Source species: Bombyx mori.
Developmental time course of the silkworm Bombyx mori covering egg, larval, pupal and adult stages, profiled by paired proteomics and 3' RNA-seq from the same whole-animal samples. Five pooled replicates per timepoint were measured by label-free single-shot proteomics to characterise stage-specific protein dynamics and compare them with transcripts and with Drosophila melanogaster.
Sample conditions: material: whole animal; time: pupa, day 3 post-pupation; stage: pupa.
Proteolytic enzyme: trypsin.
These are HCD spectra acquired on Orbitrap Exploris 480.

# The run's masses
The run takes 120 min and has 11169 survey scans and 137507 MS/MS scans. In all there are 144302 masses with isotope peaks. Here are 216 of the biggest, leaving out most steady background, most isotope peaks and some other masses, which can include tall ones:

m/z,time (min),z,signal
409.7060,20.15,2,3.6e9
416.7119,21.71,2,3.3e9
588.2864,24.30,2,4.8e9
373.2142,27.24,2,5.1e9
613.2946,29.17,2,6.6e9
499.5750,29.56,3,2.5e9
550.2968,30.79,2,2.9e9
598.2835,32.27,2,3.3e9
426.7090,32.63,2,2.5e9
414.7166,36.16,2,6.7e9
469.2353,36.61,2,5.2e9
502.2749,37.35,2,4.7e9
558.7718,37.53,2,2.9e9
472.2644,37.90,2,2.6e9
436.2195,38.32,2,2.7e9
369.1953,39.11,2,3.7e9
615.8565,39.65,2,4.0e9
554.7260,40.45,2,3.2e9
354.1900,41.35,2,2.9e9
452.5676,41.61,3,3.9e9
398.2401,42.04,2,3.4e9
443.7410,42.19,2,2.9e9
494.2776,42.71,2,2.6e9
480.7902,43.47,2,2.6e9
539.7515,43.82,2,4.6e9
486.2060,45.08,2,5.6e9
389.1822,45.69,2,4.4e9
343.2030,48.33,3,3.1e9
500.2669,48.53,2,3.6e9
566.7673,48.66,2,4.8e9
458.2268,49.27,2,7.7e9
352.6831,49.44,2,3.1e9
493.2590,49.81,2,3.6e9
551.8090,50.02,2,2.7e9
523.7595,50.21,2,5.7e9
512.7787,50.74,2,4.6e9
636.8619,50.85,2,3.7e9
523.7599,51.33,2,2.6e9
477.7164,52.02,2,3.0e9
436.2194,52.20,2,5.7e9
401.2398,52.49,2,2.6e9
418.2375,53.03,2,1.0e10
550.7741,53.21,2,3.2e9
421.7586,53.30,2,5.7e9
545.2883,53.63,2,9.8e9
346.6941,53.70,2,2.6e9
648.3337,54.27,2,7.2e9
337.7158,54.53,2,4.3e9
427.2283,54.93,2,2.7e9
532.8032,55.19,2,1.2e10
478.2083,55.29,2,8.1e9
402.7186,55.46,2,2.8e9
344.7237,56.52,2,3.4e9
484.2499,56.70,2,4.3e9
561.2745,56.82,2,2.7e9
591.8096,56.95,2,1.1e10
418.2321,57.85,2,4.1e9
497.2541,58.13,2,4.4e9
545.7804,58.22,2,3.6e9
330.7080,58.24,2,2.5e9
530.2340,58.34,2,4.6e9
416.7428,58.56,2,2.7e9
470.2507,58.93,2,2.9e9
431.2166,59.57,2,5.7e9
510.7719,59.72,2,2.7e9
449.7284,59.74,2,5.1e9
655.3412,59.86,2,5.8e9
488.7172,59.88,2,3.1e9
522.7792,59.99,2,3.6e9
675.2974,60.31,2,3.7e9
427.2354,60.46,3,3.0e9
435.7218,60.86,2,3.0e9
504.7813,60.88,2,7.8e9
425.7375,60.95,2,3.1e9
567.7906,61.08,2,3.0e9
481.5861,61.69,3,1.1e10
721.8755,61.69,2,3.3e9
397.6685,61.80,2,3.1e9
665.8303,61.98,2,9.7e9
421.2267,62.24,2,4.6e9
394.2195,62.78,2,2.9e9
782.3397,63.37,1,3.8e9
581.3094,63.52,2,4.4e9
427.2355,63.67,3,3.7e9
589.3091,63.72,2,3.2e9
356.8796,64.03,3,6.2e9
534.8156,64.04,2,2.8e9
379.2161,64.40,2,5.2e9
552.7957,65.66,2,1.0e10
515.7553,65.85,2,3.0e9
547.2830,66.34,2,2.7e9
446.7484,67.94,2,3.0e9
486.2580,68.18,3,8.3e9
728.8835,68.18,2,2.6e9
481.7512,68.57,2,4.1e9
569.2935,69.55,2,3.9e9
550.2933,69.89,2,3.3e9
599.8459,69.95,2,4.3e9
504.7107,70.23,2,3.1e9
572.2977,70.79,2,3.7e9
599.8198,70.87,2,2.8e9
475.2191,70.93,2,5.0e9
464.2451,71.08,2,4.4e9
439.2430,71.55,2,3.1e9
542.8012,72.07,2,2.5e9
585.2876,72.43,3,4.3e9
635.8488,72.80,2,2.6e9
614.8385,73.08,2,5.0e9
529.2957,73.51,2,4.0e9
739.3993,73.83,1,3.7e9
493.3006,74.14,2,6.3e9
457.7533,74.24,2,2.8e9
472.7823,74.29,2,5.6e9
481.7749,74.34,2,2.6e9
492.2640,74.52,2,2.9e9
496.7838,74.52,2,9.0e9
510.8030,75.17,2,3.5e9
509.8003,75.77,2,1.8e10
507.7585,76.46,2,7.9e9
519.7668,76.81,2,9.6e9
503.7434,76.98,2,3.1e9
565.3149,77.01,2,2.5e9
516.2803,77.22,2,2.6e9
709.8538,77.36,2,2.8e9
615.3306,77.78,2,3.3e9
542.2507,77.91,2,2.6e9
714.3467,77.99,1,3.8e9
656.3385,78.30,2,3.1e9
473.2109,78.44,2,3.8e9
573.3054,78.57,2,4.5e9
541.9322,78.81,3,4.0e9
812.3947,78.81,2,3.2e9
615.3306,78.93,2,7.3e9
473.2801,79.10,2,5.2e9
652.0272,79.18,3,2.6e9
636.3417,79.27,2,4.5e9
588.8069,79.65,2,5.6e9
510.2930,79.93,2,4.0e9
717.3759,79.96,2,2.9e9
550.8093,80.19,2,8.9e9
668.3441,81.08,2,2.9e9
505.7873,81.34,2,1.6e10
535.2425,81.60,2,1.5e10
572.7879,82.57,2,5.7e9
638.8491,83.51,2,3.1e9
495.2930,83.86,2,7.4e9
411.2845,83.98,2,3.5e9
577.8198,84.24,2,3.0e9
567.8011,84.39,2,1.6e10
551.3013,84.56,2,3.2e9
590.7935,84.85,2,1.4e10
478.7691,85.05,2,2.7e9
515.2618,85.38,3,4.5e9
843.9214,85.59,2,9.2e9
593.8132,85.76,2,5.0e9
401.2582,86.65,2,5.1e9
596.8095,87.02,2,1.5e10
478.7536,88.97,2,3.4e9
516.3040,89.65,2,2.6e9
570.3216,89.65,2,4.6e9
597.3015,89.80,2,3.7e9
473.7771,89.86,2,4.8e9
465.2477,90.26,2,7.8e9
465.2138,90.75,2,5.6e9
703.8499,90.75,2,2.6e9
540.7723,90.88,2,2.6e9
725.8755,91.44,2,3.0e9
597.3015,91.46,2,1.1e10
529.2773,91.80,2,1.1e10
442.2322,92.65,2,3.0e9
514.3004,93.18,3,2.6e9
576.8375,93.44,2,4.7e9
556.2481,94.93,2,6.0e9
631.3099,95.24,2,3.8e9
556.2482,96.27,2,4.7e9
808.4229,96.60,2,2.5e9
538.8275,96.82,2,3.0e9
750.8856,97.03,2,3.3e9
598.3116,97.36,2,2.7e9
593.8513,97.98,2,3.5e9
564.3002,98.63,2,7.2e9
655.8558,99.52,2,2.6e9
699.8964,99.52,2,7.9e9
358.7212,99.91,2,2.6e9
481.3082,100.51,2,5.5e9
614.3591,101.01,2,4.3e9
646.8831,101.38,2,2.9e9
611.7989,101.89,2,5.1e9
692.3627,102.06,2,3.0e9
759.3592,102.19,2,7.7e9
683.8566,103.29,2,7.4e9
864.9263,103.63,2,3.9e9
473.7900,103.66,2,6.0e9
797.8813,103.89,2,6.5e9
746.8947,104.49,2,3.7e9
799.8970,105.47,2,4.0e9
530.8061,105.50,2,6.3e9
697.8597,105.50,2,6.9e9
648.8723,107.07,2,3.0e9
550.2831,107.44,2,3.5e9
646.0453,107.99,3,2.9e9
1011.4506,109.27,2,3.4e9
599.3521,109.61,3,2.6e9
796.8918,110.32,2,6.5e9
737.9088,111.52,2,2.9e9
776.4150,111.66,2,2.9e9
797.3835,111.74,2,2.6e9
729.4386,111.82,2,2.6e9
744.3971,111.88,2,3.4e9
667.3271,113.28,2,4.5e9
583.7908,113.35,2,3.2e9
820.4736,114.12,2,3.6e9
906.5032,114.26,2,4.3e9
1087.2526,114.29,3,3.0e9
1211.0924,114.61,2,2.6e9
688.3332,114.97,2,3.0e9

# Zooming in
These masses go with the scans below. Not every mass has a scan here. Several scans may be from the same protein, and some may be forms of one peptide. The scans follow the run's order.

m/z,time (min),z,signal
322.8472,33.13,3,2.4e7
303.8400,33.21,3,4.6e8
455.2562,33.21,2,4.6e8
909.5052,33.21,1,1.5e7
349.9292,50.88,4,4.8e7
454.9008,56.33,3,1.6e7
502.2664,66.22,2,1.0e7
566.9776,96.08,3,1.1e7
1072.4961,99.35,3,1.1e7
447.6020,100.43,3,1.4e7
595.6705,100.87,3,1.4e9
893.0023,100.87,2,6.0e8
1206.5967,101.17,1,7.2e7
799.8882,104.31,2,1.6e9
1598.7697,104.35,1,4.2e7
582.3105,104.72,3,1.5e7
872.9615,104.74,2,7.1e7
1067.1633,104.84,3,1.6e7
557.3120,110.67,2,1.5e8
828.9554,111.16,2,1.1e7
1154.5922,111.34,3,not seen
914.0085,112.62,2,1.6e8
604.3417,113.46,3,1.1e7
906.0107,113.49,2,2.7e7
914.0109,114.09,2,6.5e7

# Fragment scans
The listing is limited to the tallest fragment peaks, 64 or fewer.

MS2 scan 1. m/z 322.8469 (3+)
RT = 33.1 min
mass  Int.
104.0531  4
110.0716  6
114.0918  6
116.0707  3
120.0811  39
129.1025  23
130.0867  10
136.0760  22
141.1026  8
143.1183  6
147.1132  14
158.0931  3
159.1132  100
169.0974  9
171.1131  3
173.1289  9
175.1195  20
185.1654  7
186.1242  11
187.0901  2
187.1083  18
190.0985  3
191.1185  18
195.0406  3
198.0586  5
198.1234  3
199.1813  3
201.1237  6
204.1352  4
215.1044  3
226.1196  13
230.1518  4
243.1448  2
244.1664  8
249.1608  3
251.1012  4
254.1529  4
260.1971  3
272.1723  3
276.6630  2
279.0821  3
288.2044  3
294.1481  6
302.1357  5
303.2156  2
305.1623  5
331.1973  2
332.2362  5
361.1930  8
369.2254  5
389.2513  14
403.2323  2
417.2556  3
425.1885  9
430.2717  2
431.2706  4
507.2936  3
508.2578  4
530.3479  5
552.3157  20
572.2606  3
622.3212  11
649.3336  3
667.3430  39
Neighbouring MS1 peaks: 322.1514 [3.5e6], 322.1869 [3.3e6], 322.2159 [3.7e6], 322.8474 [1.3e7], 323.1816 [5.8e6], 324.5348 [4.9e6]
Matches:
  LSVDYGK(cam)K 0.70
Ion assignments:
129.1025: y1-H2O
130.0867: y1-NH3
136.0760: immonium Y
147.1132: y1
173.1289: a2
201.1237: b2
276.6630: y4^2
302.1357: internal-SVD
389.2513: y3
552.3157: y4
649.3336: y5-H2O
667.3430: y5

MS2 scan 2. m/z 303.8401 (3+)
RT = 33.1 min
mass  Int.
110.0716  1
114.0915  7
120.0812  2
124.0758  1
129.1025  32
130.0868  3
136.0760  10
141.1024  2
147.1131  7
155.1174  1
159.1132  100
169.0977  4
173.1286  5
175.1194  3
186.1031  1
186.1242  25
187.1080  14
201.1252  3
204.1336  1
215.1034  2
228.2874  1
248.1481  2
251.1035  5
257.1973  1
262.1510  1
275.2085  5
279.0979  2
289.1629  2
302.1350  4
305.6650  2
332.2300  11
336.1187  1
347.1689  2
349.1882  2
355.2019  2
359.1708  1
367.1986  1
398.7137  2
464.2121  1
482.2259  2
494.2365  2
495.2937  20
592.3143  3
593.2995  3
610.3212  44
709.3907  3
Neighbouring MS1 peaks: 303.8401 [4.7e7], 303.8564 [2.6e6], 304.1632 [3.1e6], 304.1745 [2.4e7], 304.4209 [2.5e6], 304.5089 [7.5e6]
Matches:
  LSVDYGKK 0.99
Ion assignments:
129.1025: y1-H2O
130.0868: y1-NH3
136.0760: immonium Y
147.1131: y1
173.1286: a2
201.1252: b2
248.1481: y4^2
257.1973: y2-H2O
275.2085: y2
302.1350: internal-SVD
305.6650: y5^2
332.2300: y3
336.1187: internal-DYG
349.1882: internal-YGK
355.2019: y6^2
398.7137: y7^2
464.2121: internal-DYGK
495.2937: y4
592.3143: y5-H2O
593.2995: y5-NH3
610.3212: y5
709.3907: y6

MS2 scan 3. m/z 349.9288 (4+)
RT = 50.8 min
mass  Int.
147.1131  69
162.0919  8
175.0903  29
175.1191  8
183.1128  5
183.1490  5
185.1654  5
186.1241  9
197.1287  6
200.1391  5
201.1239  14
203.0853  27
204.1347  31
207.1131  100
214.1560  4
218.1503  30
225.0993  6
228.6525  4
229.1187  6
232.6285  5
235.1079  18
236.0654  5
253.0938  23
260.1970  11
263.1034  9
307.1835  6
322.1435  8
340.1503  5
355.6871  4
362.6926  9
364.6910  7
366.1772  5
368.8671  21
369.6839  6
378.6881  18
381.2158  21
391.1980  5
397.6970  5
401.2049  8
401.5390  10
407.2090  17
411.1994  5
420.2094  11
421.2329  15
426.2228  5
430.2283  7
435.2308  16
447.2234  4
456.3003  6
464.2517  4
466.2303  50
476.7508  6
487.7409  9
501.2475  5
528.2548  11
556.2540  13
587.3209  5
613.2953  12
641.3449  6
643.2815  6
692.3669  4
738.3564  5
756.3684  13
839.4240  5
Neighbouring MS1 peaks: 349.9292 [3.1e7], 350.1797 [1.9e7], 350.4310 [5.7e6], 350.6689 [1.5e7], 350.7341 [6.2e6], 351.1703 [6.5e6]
Matches:
  LDHKFDLM(ox)YAK 0.80
  LN(deam)HKFDLM(ox)YAK 0.10
Ion assignments for the leading candidate:
147.1131: y1
200.1391: y2-H2O
201.1239: a2
218.1503: y2
229.1187: b2
366.1772: b3
369.6839: b6-H2O^2
378.6881: b6^2
381.2158: y3
391.1980: internal-KFD
426.2228: b7-H2O^2
435.2308: b7^2
464.2517: y4-CH4SO
528.2548: y4
641.3449: b5
692.3669: y6-CH4SO
738.3564: b6-H2O
756.3684: b6

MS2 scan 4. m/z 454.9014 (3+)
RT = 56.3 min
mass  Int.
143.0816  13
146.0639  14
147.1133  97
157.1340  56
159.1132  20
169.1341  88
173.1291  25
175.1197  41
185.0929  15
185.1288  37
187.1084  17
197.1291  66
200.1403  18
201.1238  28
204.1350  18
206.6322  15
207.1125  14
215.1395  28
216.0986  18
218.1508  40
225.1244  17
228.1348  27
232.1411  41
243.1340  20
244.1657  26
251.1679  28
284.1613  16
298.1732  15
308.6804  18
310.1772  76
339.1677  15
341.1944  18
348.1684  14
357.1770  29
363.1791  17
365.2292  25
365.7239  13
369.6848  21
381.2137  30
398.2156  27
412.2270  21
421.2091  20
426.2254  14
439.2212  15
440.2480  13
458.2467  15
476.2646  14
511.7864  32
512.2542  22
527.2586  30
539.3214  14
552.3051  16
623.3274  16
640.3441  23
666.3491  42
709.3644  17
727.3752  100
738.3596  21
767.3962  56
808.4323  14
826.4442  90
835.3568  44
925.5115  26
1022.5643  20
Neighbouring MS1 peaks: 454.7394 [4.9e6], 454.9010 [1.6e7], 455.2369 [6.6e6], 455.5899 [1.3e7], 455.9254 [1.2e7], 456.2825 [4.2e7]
Matches: none found

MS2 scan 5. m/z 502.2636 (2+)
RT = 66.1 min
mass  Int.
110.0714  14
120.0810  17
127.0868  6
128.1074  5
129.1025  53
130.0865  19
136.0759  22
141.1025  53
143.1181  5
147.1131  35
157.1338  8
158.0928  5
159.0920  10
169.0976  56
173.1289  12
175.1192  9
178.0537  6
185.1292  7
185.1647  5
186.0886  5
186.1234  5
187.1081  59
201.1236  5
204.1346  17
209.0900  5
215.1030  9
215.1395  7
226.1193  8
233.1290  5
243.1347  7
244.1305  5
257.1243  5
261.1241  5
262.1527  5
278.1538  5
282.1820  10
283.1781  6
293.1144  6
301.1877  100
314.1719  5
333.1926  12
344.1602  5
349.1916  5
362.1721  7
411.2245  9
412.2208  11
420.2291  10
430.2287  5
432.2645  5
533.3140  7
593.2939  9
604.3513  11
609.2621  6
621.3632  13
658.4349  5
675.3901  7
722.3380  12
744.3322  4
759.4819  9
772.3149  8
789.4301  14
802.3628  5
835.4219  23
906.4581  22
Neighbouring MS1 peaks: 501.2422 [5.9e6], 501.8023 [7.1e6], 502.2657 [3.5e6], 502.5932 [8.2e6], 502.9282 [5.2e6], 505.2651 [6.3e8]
Matches:
  DVNAAIAAMK 0.90
Ion assignments:
129.1025: y1-H2O
130.0865: y1-NH3
147.1131: y1
187.1081: a2
215.1030: b2
257.1243: internal-NAA
261.1241: y2-NH3
278.1538: y2
349.1916: y3
420.2291: y4
533.3140: y5
604.3513: y6
675.3901: y7
789.4301: y8

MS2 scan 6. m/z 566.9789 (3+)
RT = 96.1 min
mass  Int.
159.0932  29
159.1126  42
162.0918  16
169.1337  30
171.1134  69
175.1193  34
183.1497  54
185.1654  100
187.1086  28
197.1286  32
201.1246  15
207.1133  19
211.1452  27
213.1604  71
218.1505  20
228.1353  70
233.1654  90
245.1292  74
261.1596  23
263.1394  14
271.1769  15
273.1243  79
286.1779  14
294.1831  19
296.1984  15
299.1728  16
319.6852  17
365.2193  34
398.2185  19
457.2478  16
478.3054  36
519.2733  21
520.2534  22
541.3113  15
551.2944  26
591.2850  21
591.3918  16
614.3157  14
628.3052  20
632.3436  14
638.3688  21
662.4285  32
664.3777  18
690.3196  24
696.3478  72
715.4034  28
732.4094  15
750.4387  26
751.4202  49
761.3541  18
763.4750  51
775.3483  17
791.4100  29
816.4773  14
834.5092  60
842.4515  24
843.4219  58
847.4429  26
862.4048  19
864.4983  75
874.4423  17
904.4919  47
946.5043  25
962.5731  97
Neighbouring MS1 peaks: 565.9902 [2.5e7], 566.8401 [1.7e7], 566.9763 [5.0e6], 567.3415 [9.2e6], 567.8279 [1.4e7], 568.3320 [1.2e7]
Matches:
  IHFPLAAYAPVVSADK 0.45
Ion assignments:
398.2185: b3
457.2478: b8^2
519.2733: y5
715.4034: y7
732.4094: b7-H2O
750.4387: b7

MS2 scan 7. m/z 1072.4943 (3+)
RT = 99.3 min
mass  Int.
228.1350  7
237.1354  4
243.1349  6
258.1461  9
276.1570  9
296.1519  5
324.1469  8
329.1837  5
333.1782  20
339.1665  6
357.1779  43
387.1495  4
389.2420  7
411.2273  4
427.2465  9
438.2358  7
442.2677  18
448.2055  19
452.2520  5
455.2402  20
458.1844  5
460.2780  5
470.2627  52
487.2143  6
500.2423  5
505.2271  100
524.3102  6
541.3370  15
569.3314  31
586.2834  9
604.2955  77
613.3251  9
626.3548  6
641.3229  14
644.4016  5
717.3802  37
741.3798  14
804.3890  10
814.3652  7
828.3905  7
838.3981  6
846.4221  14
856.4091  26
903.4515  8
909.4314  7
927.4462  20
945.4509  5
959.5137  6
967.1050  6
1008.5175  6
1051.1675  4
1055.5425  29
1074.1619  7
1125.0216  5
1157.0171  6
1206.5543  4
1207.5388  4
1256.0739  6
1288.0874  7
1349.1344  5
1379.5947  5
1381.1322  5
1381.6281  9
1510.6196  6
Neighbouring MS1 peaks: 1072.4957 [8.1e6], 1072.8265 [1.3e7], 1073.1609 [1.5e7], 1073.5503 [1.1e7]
Matches:
  AFVHWYVGEGM(ox)EEGEFSEAREDLAALEK 0.90
Ion assignments:
258.1461: y2-H2O
276.1570: y2
389.2420: y3
427.2465: a4
442.2677: y4-H2O
455.2402: b4
460.2780: y4
613.3251: a5
641.3229: b5
644.4016: y6
804.3890: b6
903.4515: b7
1051.1675: precursor-CH4SO^3
1125.0216: y21-CH4SO^2
1157.0171: y21^2
1206.5543: y22^2
1288.0874: y23^2
1349.1344: y24-CH4SO^2
1381.1322: y24^2
1381.6281: y24^2 iso1

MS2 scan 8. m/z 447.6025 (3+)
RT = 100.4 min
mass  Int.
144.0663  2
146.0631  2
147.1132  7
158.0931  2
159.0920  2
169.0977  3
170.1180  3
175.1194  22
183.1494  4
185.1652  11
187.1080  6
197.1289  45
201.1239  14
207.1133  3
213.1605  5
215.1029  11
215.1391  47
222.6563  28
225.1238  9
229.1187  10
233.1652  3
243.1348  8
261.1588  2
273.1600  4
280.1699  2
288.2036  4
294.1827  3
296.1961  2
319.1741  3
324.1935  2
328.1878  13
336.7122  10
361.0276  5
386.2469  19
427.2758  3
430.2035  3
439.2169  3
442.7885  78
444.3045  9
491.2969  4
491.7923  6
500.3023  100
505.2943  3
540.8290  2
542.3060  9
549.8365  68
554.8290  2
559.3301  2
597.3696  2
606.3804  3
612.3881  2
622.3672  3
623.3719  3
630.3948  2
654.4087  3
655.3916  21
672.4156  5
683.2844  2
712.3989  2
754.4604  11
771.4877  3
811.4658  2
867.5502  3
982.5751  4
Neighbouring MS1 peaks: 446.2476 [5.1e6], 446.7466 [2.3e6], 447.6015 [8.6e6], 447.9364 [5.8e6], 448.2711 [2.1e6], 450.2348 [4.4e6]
Matches:
  EIVDLVLDRIR 0.99
Ion assignments:
158.0931: y1-NH3
175.1194: y1
185.1652: internal-IV-CO
187.1080: internal-VD-CO
201.1239: internal-DL-CO
213.1605: internal-IV
215.1029: internal-VD
215.1391: a2
222.6563: y3^2
225.1238: b2-H2O
229.1187: internal-DL
243.1348: b2
280.1699: y4^2
288.2036: y2
324.1935: b3-H2O
328.1878: internal-IVD
336.7122: y5^2
386.2469: y6^2
427.2758: y3-NH3
439.2169: b4-H2O
442.7885: y7^2
444.3045: y3
491.2969: y8-H2O^2
491.7923: y8-NH3^2
500.3023: y8^2
540.8290: y9-H2O^2
542.3060: y4-NH3
549.8365: y9^2
559.3301: y4
597.3696: y10-H2O^2
606.3804: y10^2
654.4087: y5-H2O
655.3916: y5-NH3
672.4156: y5
754.4604: y6-NH3
771.4877: y6
867.5502: y7-NH3
982.5751: y8-NH3

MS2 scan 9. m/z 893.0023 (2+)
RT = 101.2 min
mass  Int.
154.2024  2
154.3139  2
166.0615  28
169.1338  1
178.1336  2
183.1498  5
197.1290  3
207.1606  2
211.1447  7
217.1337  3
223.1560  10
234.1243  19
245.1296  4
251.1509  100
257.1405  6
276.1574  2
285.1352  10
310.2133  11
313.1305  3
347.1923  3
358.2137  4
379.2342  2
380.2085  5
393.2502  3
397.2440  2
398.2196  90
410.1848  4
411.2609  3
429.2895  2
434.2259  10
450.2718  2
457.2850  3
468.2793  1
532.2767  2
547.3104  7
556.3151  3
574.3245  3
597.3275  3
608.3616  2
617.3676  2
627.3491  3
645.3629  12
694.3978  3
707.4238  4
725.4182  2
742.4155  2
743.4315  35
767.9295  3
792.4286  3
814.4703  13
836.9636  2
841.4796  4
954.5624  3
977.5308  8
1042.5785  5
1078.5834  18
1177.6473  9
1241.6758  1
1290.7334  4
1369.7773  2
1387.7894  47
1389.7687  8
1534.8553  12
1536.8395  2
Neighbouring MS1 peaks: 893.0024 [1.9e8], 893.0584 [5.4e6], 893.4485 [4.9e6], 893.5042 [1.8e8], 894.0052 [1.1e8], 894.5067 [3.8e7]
Matches:
  IHFPLVTYAPVISAEK 0.99
Ion assignments:
169.1338: internal-PV-CO
183.1498: internal-PL-CO
197.1290: internal-PV
211.1447: internal-PL
217.1337: internal-FP-CO
223.1560: a2
245.1296: internal-FP
251.1509: b2
257.1405: internal-HF-CO
276.1574: y2
285.1352: internal-HF
310.2133: internal-PLV
347.1923: y3
358.2137: internal-FPL
380.2085: b3-H2O
397.2440: internal-PVIS
398.2196: b3
411.2609: internal-PLVT
434.2259: y4
457.2850: internal-FPLV
468.2793: internal-PVISA
547.3104: y5
574.3245: internal-PLVTY
597.3275: internal-PVISAE
608.3616: b5
645.3629: internal-PLVTYA
694.3978: y13^2
707.4238: b6
725.4182: y7-H2O
743.4315: y7
767.9295: y14^2
814.4703: y8
977.5308: y9
1042.5785: b9
1078.5834: y10
1177.6473: y11
1290.7334: y12
1369.7773: y13-H2O
1387.7894: y13
1534.8553: y14

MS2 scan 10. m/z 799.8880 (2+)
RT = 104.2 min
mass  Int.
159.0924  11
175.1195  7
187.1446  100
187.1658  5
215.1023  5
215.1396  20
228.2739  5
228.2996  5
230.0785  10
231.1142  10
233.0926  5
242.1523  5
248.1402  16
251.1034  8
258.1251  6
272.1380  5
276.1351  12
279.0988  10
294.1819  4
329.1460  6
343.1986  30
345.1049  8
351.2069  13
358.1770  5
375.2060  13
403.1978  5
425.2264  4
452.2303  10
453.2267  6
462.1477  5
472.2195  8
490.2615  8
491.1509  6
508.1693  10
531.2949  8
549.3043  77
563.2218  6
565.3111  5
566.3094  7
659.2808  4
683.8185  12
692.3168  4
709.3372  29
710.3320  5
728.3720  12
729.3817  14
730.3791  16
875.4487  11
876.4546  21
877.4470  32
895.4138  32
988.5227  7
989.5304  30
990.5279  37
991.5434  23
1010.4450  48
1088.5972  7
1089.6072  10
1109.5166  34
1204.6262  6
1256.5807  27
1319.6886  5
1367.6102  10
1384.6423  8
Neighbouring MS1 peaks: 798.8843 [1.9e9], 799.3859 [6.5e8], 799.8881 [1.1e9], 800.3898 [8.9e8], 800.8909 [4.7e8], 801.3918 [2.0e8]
Matches:
  TIQFVDWC(cam)PTGFK 0.99
Ion assignments:
159.0924: immonium W
187.1446: a2
215.1023: internal-VD
215.1396: b2
242.1523: internal-IQ
248.1402: internal-QF-CO
276.1351: internal-QF
294.1819: y2
343.1986: b3
351.2069: y3
375.2060: internal-QFV
403.1978: internal-PTGF
462.1477: internal-DWC(cam)
490.2615: b4
531.2949: y5-H2O
549.3043: y5
683.8185: y11-H2O^2
692.3168: y6-NH3
709.3372: y6
895.4138: y7
1010.4450: y8
1109.5166: y9
1256.5807: y10
1367.6102: y11-NH3
1384.6423: y11

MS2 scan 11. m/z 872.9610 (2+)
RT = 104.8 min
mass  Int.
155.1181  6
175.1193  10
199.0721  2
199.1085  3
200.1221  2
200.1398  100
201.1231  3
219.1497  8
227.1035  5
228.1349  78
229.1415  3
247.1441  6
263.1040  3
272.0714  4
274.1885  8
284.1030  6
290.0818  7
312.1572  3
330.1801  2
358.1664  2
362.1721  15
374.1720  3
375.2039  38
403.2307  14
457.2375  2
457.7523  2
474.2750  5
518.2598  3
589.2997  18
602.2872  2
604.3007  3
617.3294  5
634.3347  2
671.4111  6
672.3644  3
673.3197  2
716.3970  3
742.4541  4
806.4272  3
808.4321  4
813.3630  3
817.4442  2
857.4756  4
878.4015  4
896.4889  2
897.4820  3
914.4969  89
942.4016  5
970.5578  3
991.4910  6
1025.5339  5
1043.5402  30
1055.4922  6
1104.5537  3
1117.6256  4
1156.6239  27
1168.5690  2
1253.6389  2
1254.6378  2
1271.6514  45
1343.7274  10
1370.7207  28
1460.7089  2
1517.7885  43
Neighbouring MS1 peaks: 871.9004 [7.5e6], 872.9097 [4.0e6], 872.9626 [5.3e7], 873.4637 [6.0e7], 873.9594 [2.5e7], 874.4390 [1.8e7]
Matches:
  (carb)-ALFVDLEPTVVDEVR 0.85
Ion assignments:
175.1193: y1
199.1085: internal-PT
200.1398: a2
201.1231: internal-TV
219.1497: internal-FV-CO
227.1035: internal-EP
228.1349: b2
247.1441: internal-FV
274.1885: y2
362.1721: internal-FVD
375.2039: b3
403.2307: y3
457.7523: y8^2
474.2750: b4
518.2598: y4
589.2997: b5
617.3294: y5
716.3970: y6
817.4442: y7
896.4889: y8-H2O
914.4969: y8
1025.5339: y9-H2O
1043.5402: y9
1156.6239: y10
1253.6389: y11-H2O
1254.6378: y11-H2O iso1
1271.6514: y11
1370.7207: y12
1517.7885: y13

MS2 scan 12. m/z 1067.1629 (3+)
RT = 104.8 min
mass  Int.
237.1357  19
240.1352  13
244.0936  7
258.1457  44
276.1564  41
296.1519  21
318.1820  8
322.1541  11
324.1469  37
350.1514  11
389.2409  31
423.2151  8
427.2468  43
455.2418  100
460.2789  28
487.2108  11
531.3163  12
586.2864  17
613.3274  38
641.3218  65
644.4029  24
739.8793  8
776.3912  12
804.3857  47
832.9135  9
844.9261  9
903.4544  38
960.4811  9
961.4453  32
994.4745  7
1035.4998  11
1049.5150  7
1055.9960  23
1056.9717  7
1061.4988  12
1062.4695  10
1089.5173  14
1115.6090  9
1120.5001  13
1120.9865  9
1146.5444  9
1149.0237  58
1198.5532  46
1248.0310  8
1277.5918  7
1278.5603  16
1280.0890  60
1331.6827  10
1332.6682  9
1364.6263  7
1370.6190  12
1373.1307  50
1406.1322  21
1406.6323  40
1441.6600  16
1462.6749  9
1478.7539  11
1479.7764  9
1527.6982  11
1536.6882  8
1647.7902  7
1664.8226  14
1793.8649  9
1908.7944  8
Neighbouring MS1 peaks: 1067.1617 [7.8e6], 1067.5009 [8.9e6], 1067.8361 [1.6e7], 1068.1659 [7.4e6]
Against scan 7, this peptide measures about 15.99 Da lighter. Shared peaks include that scan's b4, b5, b6, b7, y2, y3, y4 and y6. Moved by the same mass, divided by the ion's charge: that scan's y21^2 to 1149.0237, y22^2 to 1198.5532, y23^2 to 1280.0890, y24^2 to 1373.1307.
Matches:
  AFVHWYVGEGMEEGEFSEAREDLAALEK 0.99
Ion assignments:
237.1357: internal-VH
244.0936: internal-GEG
258.1457: y2-H2O
276.1564: y2
296.1519: internal-HW-CO
318.1820: b3
322.1541: internal-WY-CO
324.1469: internal-HW
350.1514: internal-WY
389.2409: y3
423.2151: internal-VHW
427.2468: a4
455.2418: b4
460.2789: y4
487.2108: internal-HWY
531.3163: y5
613.3274: a5
641.3218: b5
644.4029: y6
739.8793: y13^2
776.3912: a6
804.3857: b6
832.9135: y15^2
903.4544: b7
960.4811: b8
961.4453: y25^3
1055.9960: y19^2
1061.4988: precursor-NH3^3
1089.5173: b9
1115.6090: y10
1120.5001: y20^2
1146.5444: b10
1149.0237: y21^2
1198.5532: y22^2
1277.5918: b11
1278.5603: b22^2
1280.0890: y23^2
1331.6827: y12
1364.6263: y24-NH3^2
1370.6190: b24^2
1373.1307: y24^2
1406.1322: b25^2
1406.6323: b12
1441.6600: y25^2
1462.6749: b26^2
1478.7539: y13
1647.7902: y15-NH3
1664.8226: y15
1793.8649: y16

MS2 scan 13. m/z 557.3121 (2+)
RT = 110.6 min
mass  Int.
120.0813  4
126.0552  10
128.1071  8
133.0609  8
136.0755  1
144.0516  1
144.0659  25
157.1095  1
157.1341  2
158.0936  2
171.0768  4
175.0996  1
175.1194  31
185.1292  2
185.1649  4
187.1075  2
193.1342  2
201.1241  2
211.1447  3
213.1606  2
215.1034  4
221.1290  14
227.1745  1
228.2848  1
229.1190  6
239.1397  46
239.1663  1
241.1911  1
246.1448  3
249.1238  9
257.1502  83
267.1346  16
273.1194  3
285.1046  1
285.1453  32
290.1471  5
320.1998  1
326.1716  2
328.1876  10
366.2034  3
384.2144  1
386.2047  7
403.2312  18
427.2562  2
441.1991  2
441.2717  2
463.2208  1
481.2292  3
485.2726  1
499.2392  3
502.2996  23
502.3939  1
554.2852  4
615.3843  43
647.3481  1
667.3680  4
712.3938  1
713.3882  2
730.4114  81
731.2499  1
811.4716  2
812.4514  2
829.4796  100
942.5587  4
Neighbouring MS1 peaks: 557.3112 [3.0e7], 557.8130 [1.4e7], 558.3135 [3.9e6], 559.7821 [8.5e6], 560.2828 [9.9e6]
Matches:
  (ac)-EIVDLVLDR 0.80
Ion assignments:
144.0659: a1
157.1095: y1-H2O
158.0936: y1-NH3
175.1194: y1
185.1649: internal-IV-CO
187.1075: internal-VD-CO
201.1241: internal-DL-CO
213.1606: internal-IV
215.1034: internal-VD
229.1190: internal-DL
257.1502: a2
267.1346: b2-H2O
273.1194: y2-NH3
285.1453: b2
290.1471: y2
328.1876: internal-IVD
366.2034: b3-H2O
384.2144: b3
386.2047: y3-NH3
403.2312: y3
427.2562: internal-VDLV
441.2717: internal-IVDL
481.2292: b4-H2O
485.2726: y4-NH3
499.2392: b4
502.2996: y4
615.3843: y5
712.3938: y6-H2O
713.3882: y6-NH3
730.4114: y6
811.4716: y7-H2O
812.4514: y7-NH3
829.4796: y7
942.5587: y8

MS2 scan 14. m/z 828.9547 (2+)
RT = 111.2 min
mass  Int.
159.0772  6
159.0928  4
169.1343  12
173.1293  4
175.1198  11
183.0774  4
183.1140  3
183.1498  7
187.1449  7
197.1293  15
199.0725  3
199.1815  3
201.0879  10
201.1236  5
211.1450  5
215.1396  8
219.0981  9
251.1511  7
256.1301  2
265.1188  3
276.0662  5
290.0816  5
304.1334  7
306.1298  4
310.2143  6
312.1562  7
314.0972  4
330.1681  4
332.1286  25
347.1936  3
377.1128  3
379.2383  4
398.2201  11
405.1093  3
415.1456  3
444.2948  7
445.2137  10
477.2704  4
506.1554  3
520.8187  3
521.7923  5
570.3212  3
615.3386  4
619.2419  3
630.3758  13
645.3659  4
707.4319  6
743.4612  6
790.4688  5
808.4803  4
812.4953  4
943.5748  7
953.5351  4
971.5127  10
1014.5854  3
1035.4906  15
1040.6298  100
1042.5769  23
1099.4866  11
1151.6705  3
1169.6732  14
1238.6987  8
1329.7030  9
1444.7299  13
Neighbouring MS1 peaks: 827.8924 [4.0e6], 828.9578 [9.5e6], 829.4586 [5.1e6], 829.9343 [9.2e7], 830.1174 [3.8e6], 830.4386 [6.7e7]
Relative to scan 9, this peptide measures about 128.10 Da lighter. Recurring here: scan 9's b2, b3, b6 and b9. Shifted by that mass: scan 9's y3 to 219.0981 (y2 here), y4 to 306.1298 (y3 here), y7 to 615.3386 (y6 here).
Matches:
  IHFPLVTYAPVISAE 0.99
Ion assignments:
201.0879: y2-H2O
219.0981: y2
251.1511: b2
306.1298: y3
310.2143: internal-PLV
398.2201: b3
477.2704: internal-LVTY
521.7923: b9^2
570.3212: b10^2
615.3386: y6
645.3659: internal-PLVTYA
707.4319: b6
790.4688: b7-H2O
808.4803: b7
953.5351: b8-H2O
1014.5854: a9
1042.5769: b9
1238.6987: b11

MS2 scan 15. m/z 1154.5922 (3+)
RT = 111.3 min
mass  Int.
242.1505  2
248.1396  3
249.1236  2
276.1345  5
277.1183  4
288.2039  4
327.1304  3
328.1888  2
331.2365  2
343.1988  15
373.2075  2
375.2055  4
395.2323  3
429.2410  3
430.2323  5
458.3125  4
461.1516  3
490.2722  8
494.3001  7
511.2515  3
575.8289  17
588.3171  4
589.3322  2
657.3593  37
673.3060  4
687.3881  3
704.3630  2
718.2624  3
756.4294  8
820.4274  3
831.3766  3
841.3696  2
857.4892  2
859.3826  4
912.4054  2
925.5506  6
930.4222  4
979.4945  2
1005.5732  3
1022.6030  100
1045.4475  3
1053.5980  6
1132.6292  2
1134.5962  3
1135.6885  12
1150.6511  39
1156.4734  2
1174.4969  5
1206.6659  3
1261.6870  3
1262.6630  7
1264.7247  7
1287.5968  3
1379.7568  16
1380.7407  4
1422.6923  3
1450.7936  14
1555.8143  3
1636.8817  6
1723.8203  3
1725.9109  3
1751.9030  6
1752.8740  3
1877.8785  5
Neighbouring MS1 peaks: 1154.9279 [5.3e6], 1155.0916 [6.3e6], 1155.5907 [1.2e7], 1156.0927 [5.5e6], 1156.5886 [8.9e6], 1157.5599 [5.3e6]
Matches:
  TIQFVDWC(cam)PTGFK(cam)VGINYQPPTVVPGGDLAK 0.35
Ion assignments:
327.1304: internal-PGGD
331.2365: y3
343.1988: b3
375.2055: internal-QFV
395.2323: internal-PPTV
429.2410: y4-NH3
490.2722: b4
494.3001: internal-PPTVV
511.2515: internal-PGGDLA
575.8289: y12^2
588.3171: internal-PTGFK(cam)
589.3322: b5
657.3593: y7
687.3881: internal-PTGFK(cam)V
704.3630: b6
756.4294: y8
1053.5980: y11
1132.6292: y12-H2O
1150.6511: y12
1206.6659: y23^2
1261.6870: y13-NH3
1287.5968: b11-H2O
1555.8143: y15
1725.9109: y17

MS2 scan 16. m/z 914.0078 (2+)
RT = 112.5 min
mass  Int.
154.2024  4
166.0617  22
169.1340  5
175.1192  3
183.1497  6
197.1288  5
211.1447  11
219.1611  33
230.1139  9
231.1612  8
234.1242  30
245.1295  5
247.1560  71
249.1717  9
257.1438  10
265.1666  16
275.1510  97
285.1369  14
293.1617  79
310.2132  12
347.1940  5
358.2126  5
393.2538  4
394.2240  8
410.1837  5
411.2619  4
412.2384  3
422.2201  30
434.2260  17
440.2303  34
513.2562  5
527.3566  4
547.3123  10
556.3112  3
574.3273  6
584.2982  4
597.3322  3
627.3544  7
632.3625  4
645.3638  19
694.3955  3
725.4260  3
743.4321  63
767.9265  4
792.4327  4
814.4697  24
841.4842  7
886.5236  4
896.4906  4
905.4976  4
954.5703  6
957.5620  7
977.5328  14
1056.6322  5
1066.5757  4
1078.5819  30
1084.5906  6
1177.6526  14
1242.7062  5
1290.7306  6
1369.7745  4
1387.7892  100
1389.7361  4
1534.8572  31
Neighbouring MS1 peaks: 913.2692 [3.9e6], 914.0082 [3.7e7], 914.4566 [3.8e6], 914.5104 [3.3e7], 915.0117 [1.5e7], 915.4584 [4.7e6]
Relative to scan 9, the neutral mass is about 42.01 Da heavier. The peaks in common include scan 9's y9, y10, y11, y12, y13, y13^2, y14 and y14^2. Moved by the same mass: scan 9's b2 to 293.1617, b3 to 440.2303, b9 to 1084.5906.
Matches:
  (ac)-IHFPLVTYAPVISAEK 0.60
Ion assignments:
169.1340: internal-PV-CO
183.1497: internal-PL-CO
197.1288: internal-PV
211.1447: internal-PL
245.1295: internal-FP
265.1666: a2
275.1510: b2-H2O
285.1369: internal-HF
293.1617: b2
310.2132: internal-PLV
347.1940: y3
358.2126: internal-FPL
411.2619: internal-PLVT
412.2384: a3
422.2201: b3-H2O
434.2260: y4
440.2303: b3
547.3123: y5
574.3273: internal-PLVTY
632.3625: b5-H2O
645.3638: internal-PLVTYA
694.3955: y13^2
725.4260: y7-H2O
743.4321: y7
767.9265: y14^2
814.4697: y8
905.4976: precursor-NH3^2
977.5328: y9
1066.5757: b9-H2O
1078.5819: y10
1084.5906: b9
1177.6526: y11
1290.7306: y12
1369.7745: y13-H2O
1387.7892: y13
1534.8572: y14

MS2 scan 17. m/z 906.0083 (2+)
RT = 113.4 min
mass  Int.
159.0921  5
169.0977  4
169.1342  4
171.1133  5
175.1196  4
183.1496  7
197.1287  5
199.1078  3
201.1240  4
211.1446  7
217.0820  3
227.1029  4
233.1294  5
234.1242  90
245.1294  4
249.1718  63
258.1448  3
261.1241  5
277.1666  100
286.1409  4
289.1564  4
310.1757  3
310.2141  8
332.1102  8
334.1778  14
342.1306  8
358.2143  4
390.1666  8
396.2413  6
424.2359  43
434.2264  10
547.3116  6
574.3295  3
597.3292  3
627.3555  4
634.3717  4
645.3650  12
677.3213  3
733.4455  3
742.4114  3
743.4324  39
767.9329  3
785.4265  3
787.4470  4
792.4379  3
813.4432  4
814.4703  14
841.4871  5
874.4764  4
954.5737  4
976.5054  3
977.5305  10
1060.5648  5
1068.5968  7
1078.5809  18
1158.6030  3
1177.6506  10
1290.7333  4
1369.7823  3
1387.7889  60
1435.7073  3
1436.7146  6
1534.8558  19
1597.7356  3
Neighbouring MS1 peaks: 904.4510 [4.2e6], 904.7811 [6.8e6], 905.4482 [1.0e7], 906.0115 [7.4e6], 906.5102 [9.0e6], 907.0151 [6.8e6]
Compared with scan 9, this peptide measures about 26.01 Da heavier. Shared peaks include scan 9's y8, y9, y10, y11, y12, y13, y14 and y14^2. Shifted by that mass: that scan's b2 to 277.1666, b3 to 424.2359, b5 to 634.3717, b6 to 733.4455, b9 to 1068.5968.
Matches:
  (+26)-IHFPLVTYAPVISAEK 0.85
Ion assignments:
169.0977: internal-AP
169.1342: internal-PV-CO
183.1496: internal-PL-CO
197.1287: internal-PV
201.1240: internal-VT
211.1446: internal-PL
245.1294: internal-FP
249.1718: a2
258.1448: y2-H2O
277.1666: b2
310.2141: internal-PLV
358.2143: internal-FPL
396.2413: a3
424.2359: b3
434.2264: y4
547.3116: y5
574.3295: internal-PLVTY
597.3292: internal-PVISAE
634.3717: b5
645.3650: internal-PLVTYA
733.4455: b6
743.4324: y7
767.9329: y14^2
814.4703: y8
977.5305: y9
1060.5648: y10-H2O
1068.5968: b9
1078.5809: y10
1177.6506: y11
1290.7333: y12
1369.7823: y13-H2O
1387.7889: y13
1534.8558: y14

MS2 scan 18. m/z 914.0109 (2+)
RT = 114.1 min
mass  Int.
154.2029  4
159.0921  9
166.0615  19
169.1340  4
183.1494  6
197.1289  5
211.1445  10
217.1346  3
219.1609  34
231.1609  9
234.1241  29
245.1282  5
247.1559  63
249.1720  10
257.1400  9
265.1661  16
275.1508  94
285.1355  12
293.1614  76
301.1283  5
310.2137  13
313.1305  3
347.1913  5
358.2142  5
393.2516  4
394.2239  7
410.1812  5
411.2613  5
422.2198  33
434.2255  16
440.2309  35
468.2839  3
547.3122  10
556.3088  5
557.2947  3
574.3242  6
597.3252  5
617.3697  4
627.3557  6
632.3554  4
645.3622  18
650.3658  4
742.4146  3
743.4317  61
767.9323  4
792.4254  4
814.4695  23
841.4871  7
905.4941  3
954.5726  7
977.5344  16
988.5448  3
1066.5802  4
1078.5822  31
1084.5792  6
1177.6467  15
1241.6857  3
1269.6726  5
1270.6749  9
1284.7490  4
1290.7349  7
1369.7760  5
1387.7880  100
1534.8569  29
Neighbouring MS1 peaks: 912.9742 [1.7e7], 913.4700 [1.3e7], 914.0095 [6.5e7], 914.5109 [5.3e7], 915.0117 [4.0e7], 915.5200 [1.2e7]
Against scan 9, the neutral mass is about 42.02 Da heavier. Shared peaks include that scan's y8, y9, y10, y11, y12, y13, y14 and y14^2. Moved by the same mass: scan 9's b2 to 293.1614, b3 to 440.2309, b5 to 650.3658, b9 to 1084.5792.
Matches:
  (ac)-IHFPLVTYAPVISAEK 0.60
Ion assignments:
169.1340: internal-PV-CO
183.1494: internal-PL-CO
197.1289: internal-PV
211.1445: internal-PL
217.1346: internal-FP-CO
245.1282: internal-FP
257.1400: internal-HF-CO
265.1661: a2
275.1508: b2-H2O
285.1355: internal-HF
293.1614: b2
310.2137: internal-PLV
347.1913: y3
358.2142: internal-FPL
411.2613: internal-PLVT
422.2198: b3-H2O
434.2255: y4
440.2309: b3
468.2839: internal-PVISA
547.3122: y5
574.3242: internal-PLVTY
597.3252: internal-PVISAE
632.3554: b5-H2O
645.3622: internal-PLVTYA
650.3658: b5
743.4317: y7
767.9323: y14^2
814.4695: y8
905.4941: precursor-NH3^2
977.5344: y9
1066.5802: b9-H2O
1078.5822: y10
1084.5792: b9
1177.6467: y11
1290.7349: y12
1369.7760: y13-H2O
1387.7880: y13
1534.8569: y14

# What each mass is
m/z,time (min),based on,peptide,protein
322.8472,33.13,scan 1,LSVDYGK(cam)K (uncertain),"Tubulin alpha chain (P52273), if the peptide is right"
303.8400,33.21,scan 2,LSVDYGKK,Tubulin alpha chain (P52273)
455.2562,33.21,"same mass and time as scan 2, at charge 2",LSVDYGKK,Tubulin alpha chain (P52273)
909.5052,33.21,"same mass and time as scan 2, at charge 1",LSVDYGKK,Tubulin alpha chain (P52273)
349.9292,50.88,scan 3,LDHKFDLM(ox)YAK (uncertain),"Tubulin alpha chain (P52273), if the peptide is right"
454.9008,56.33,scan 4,unlabelled,-
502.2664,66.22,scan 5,DVNAAIAAMK,a variant or close relative of Tubulin alpha chain (P52273)
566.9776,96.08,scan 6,IHFPLAAYAPVVSADK (only a guess),"a variant or close relative of Tubulin alpha chain (P52273), if the peptide is right"
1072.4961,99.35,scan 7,AFVHWYVGEGM(ox)EEGEFSEAREDLAALEK,Tubulin alpha chain (P52273)
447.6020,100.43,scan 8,EIVDLVLDRIR,Tubulin alpha chain (P52273)
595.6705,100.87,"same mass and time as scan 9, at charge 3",IHFPLVTYAPVISAEK,Tubulin alpha chain (P52273)
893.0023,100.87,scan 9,IHFPLVTYAPVISAEK,Tubulin alpha chain (P52273)
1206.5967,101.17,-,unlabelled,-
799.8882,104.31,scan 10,TIQFVDWC(cam)PTGFK,Tubulin alpha chain (P52273)
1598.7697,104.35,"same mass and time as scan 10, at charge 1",TIQFVDWC(cam)PTGFK,Tubulin alpha chain (P52273)
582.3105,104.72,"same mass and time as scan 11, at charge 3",(carb)-ALFVDLEPTVVDEVR,Tubulin alpha chain (P52273)
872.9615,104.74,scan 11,(carb)-ALFVDLEPTVVDEVR,Tubulin alpha chain (P52273)
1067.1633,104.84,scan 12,AFVHWYVGEGMEEGEFSEAREDLAALEK,Tubulin alpha chain (P52273)
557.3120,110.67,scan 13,(ac)-EIVDLVLDR (uncertain),"Tubulin alpha chain (P52273), if the peptide is right"
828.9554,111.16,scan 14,IHFPLVTYAPVISAE,Tubulin alpha chain (P52273)
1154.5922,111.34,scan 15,TIQFVDWC(cam)PTGFK(cam)VGINYQPPTVVPGGDLAK (only a guess),"Tubulin alpha chain (P52273), if the peptide is right"
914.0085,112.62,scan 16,(ac)-IHFPLVTYAPVISAEK (uncertain),"Tubulin alpha chain (P52273), if the peptide is right"
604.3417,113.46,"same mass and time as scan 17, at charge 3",(+26)-IHFPLVTYAPVISAEK,Tubulin alpha chain (P52273)
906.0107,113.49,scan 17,(+26)-IHFPLVTYAPVISAEK,Tubulin alpha chain (P52273)
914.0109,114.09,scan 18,(ac)-IHFPLVTYAPVISAEK (uncertain),"Tubulin alpha chain (P52273), if the peptide is right"

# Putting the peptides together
- Scans 2, 5, 7, 8, 9, 10, 11, 12, 14 and 17: 8 peptides of Tubulin alpha chain (P52273) or of its close relatives. Scans 1, 3, 6, 13, 15, 16 and 18 may belong here too.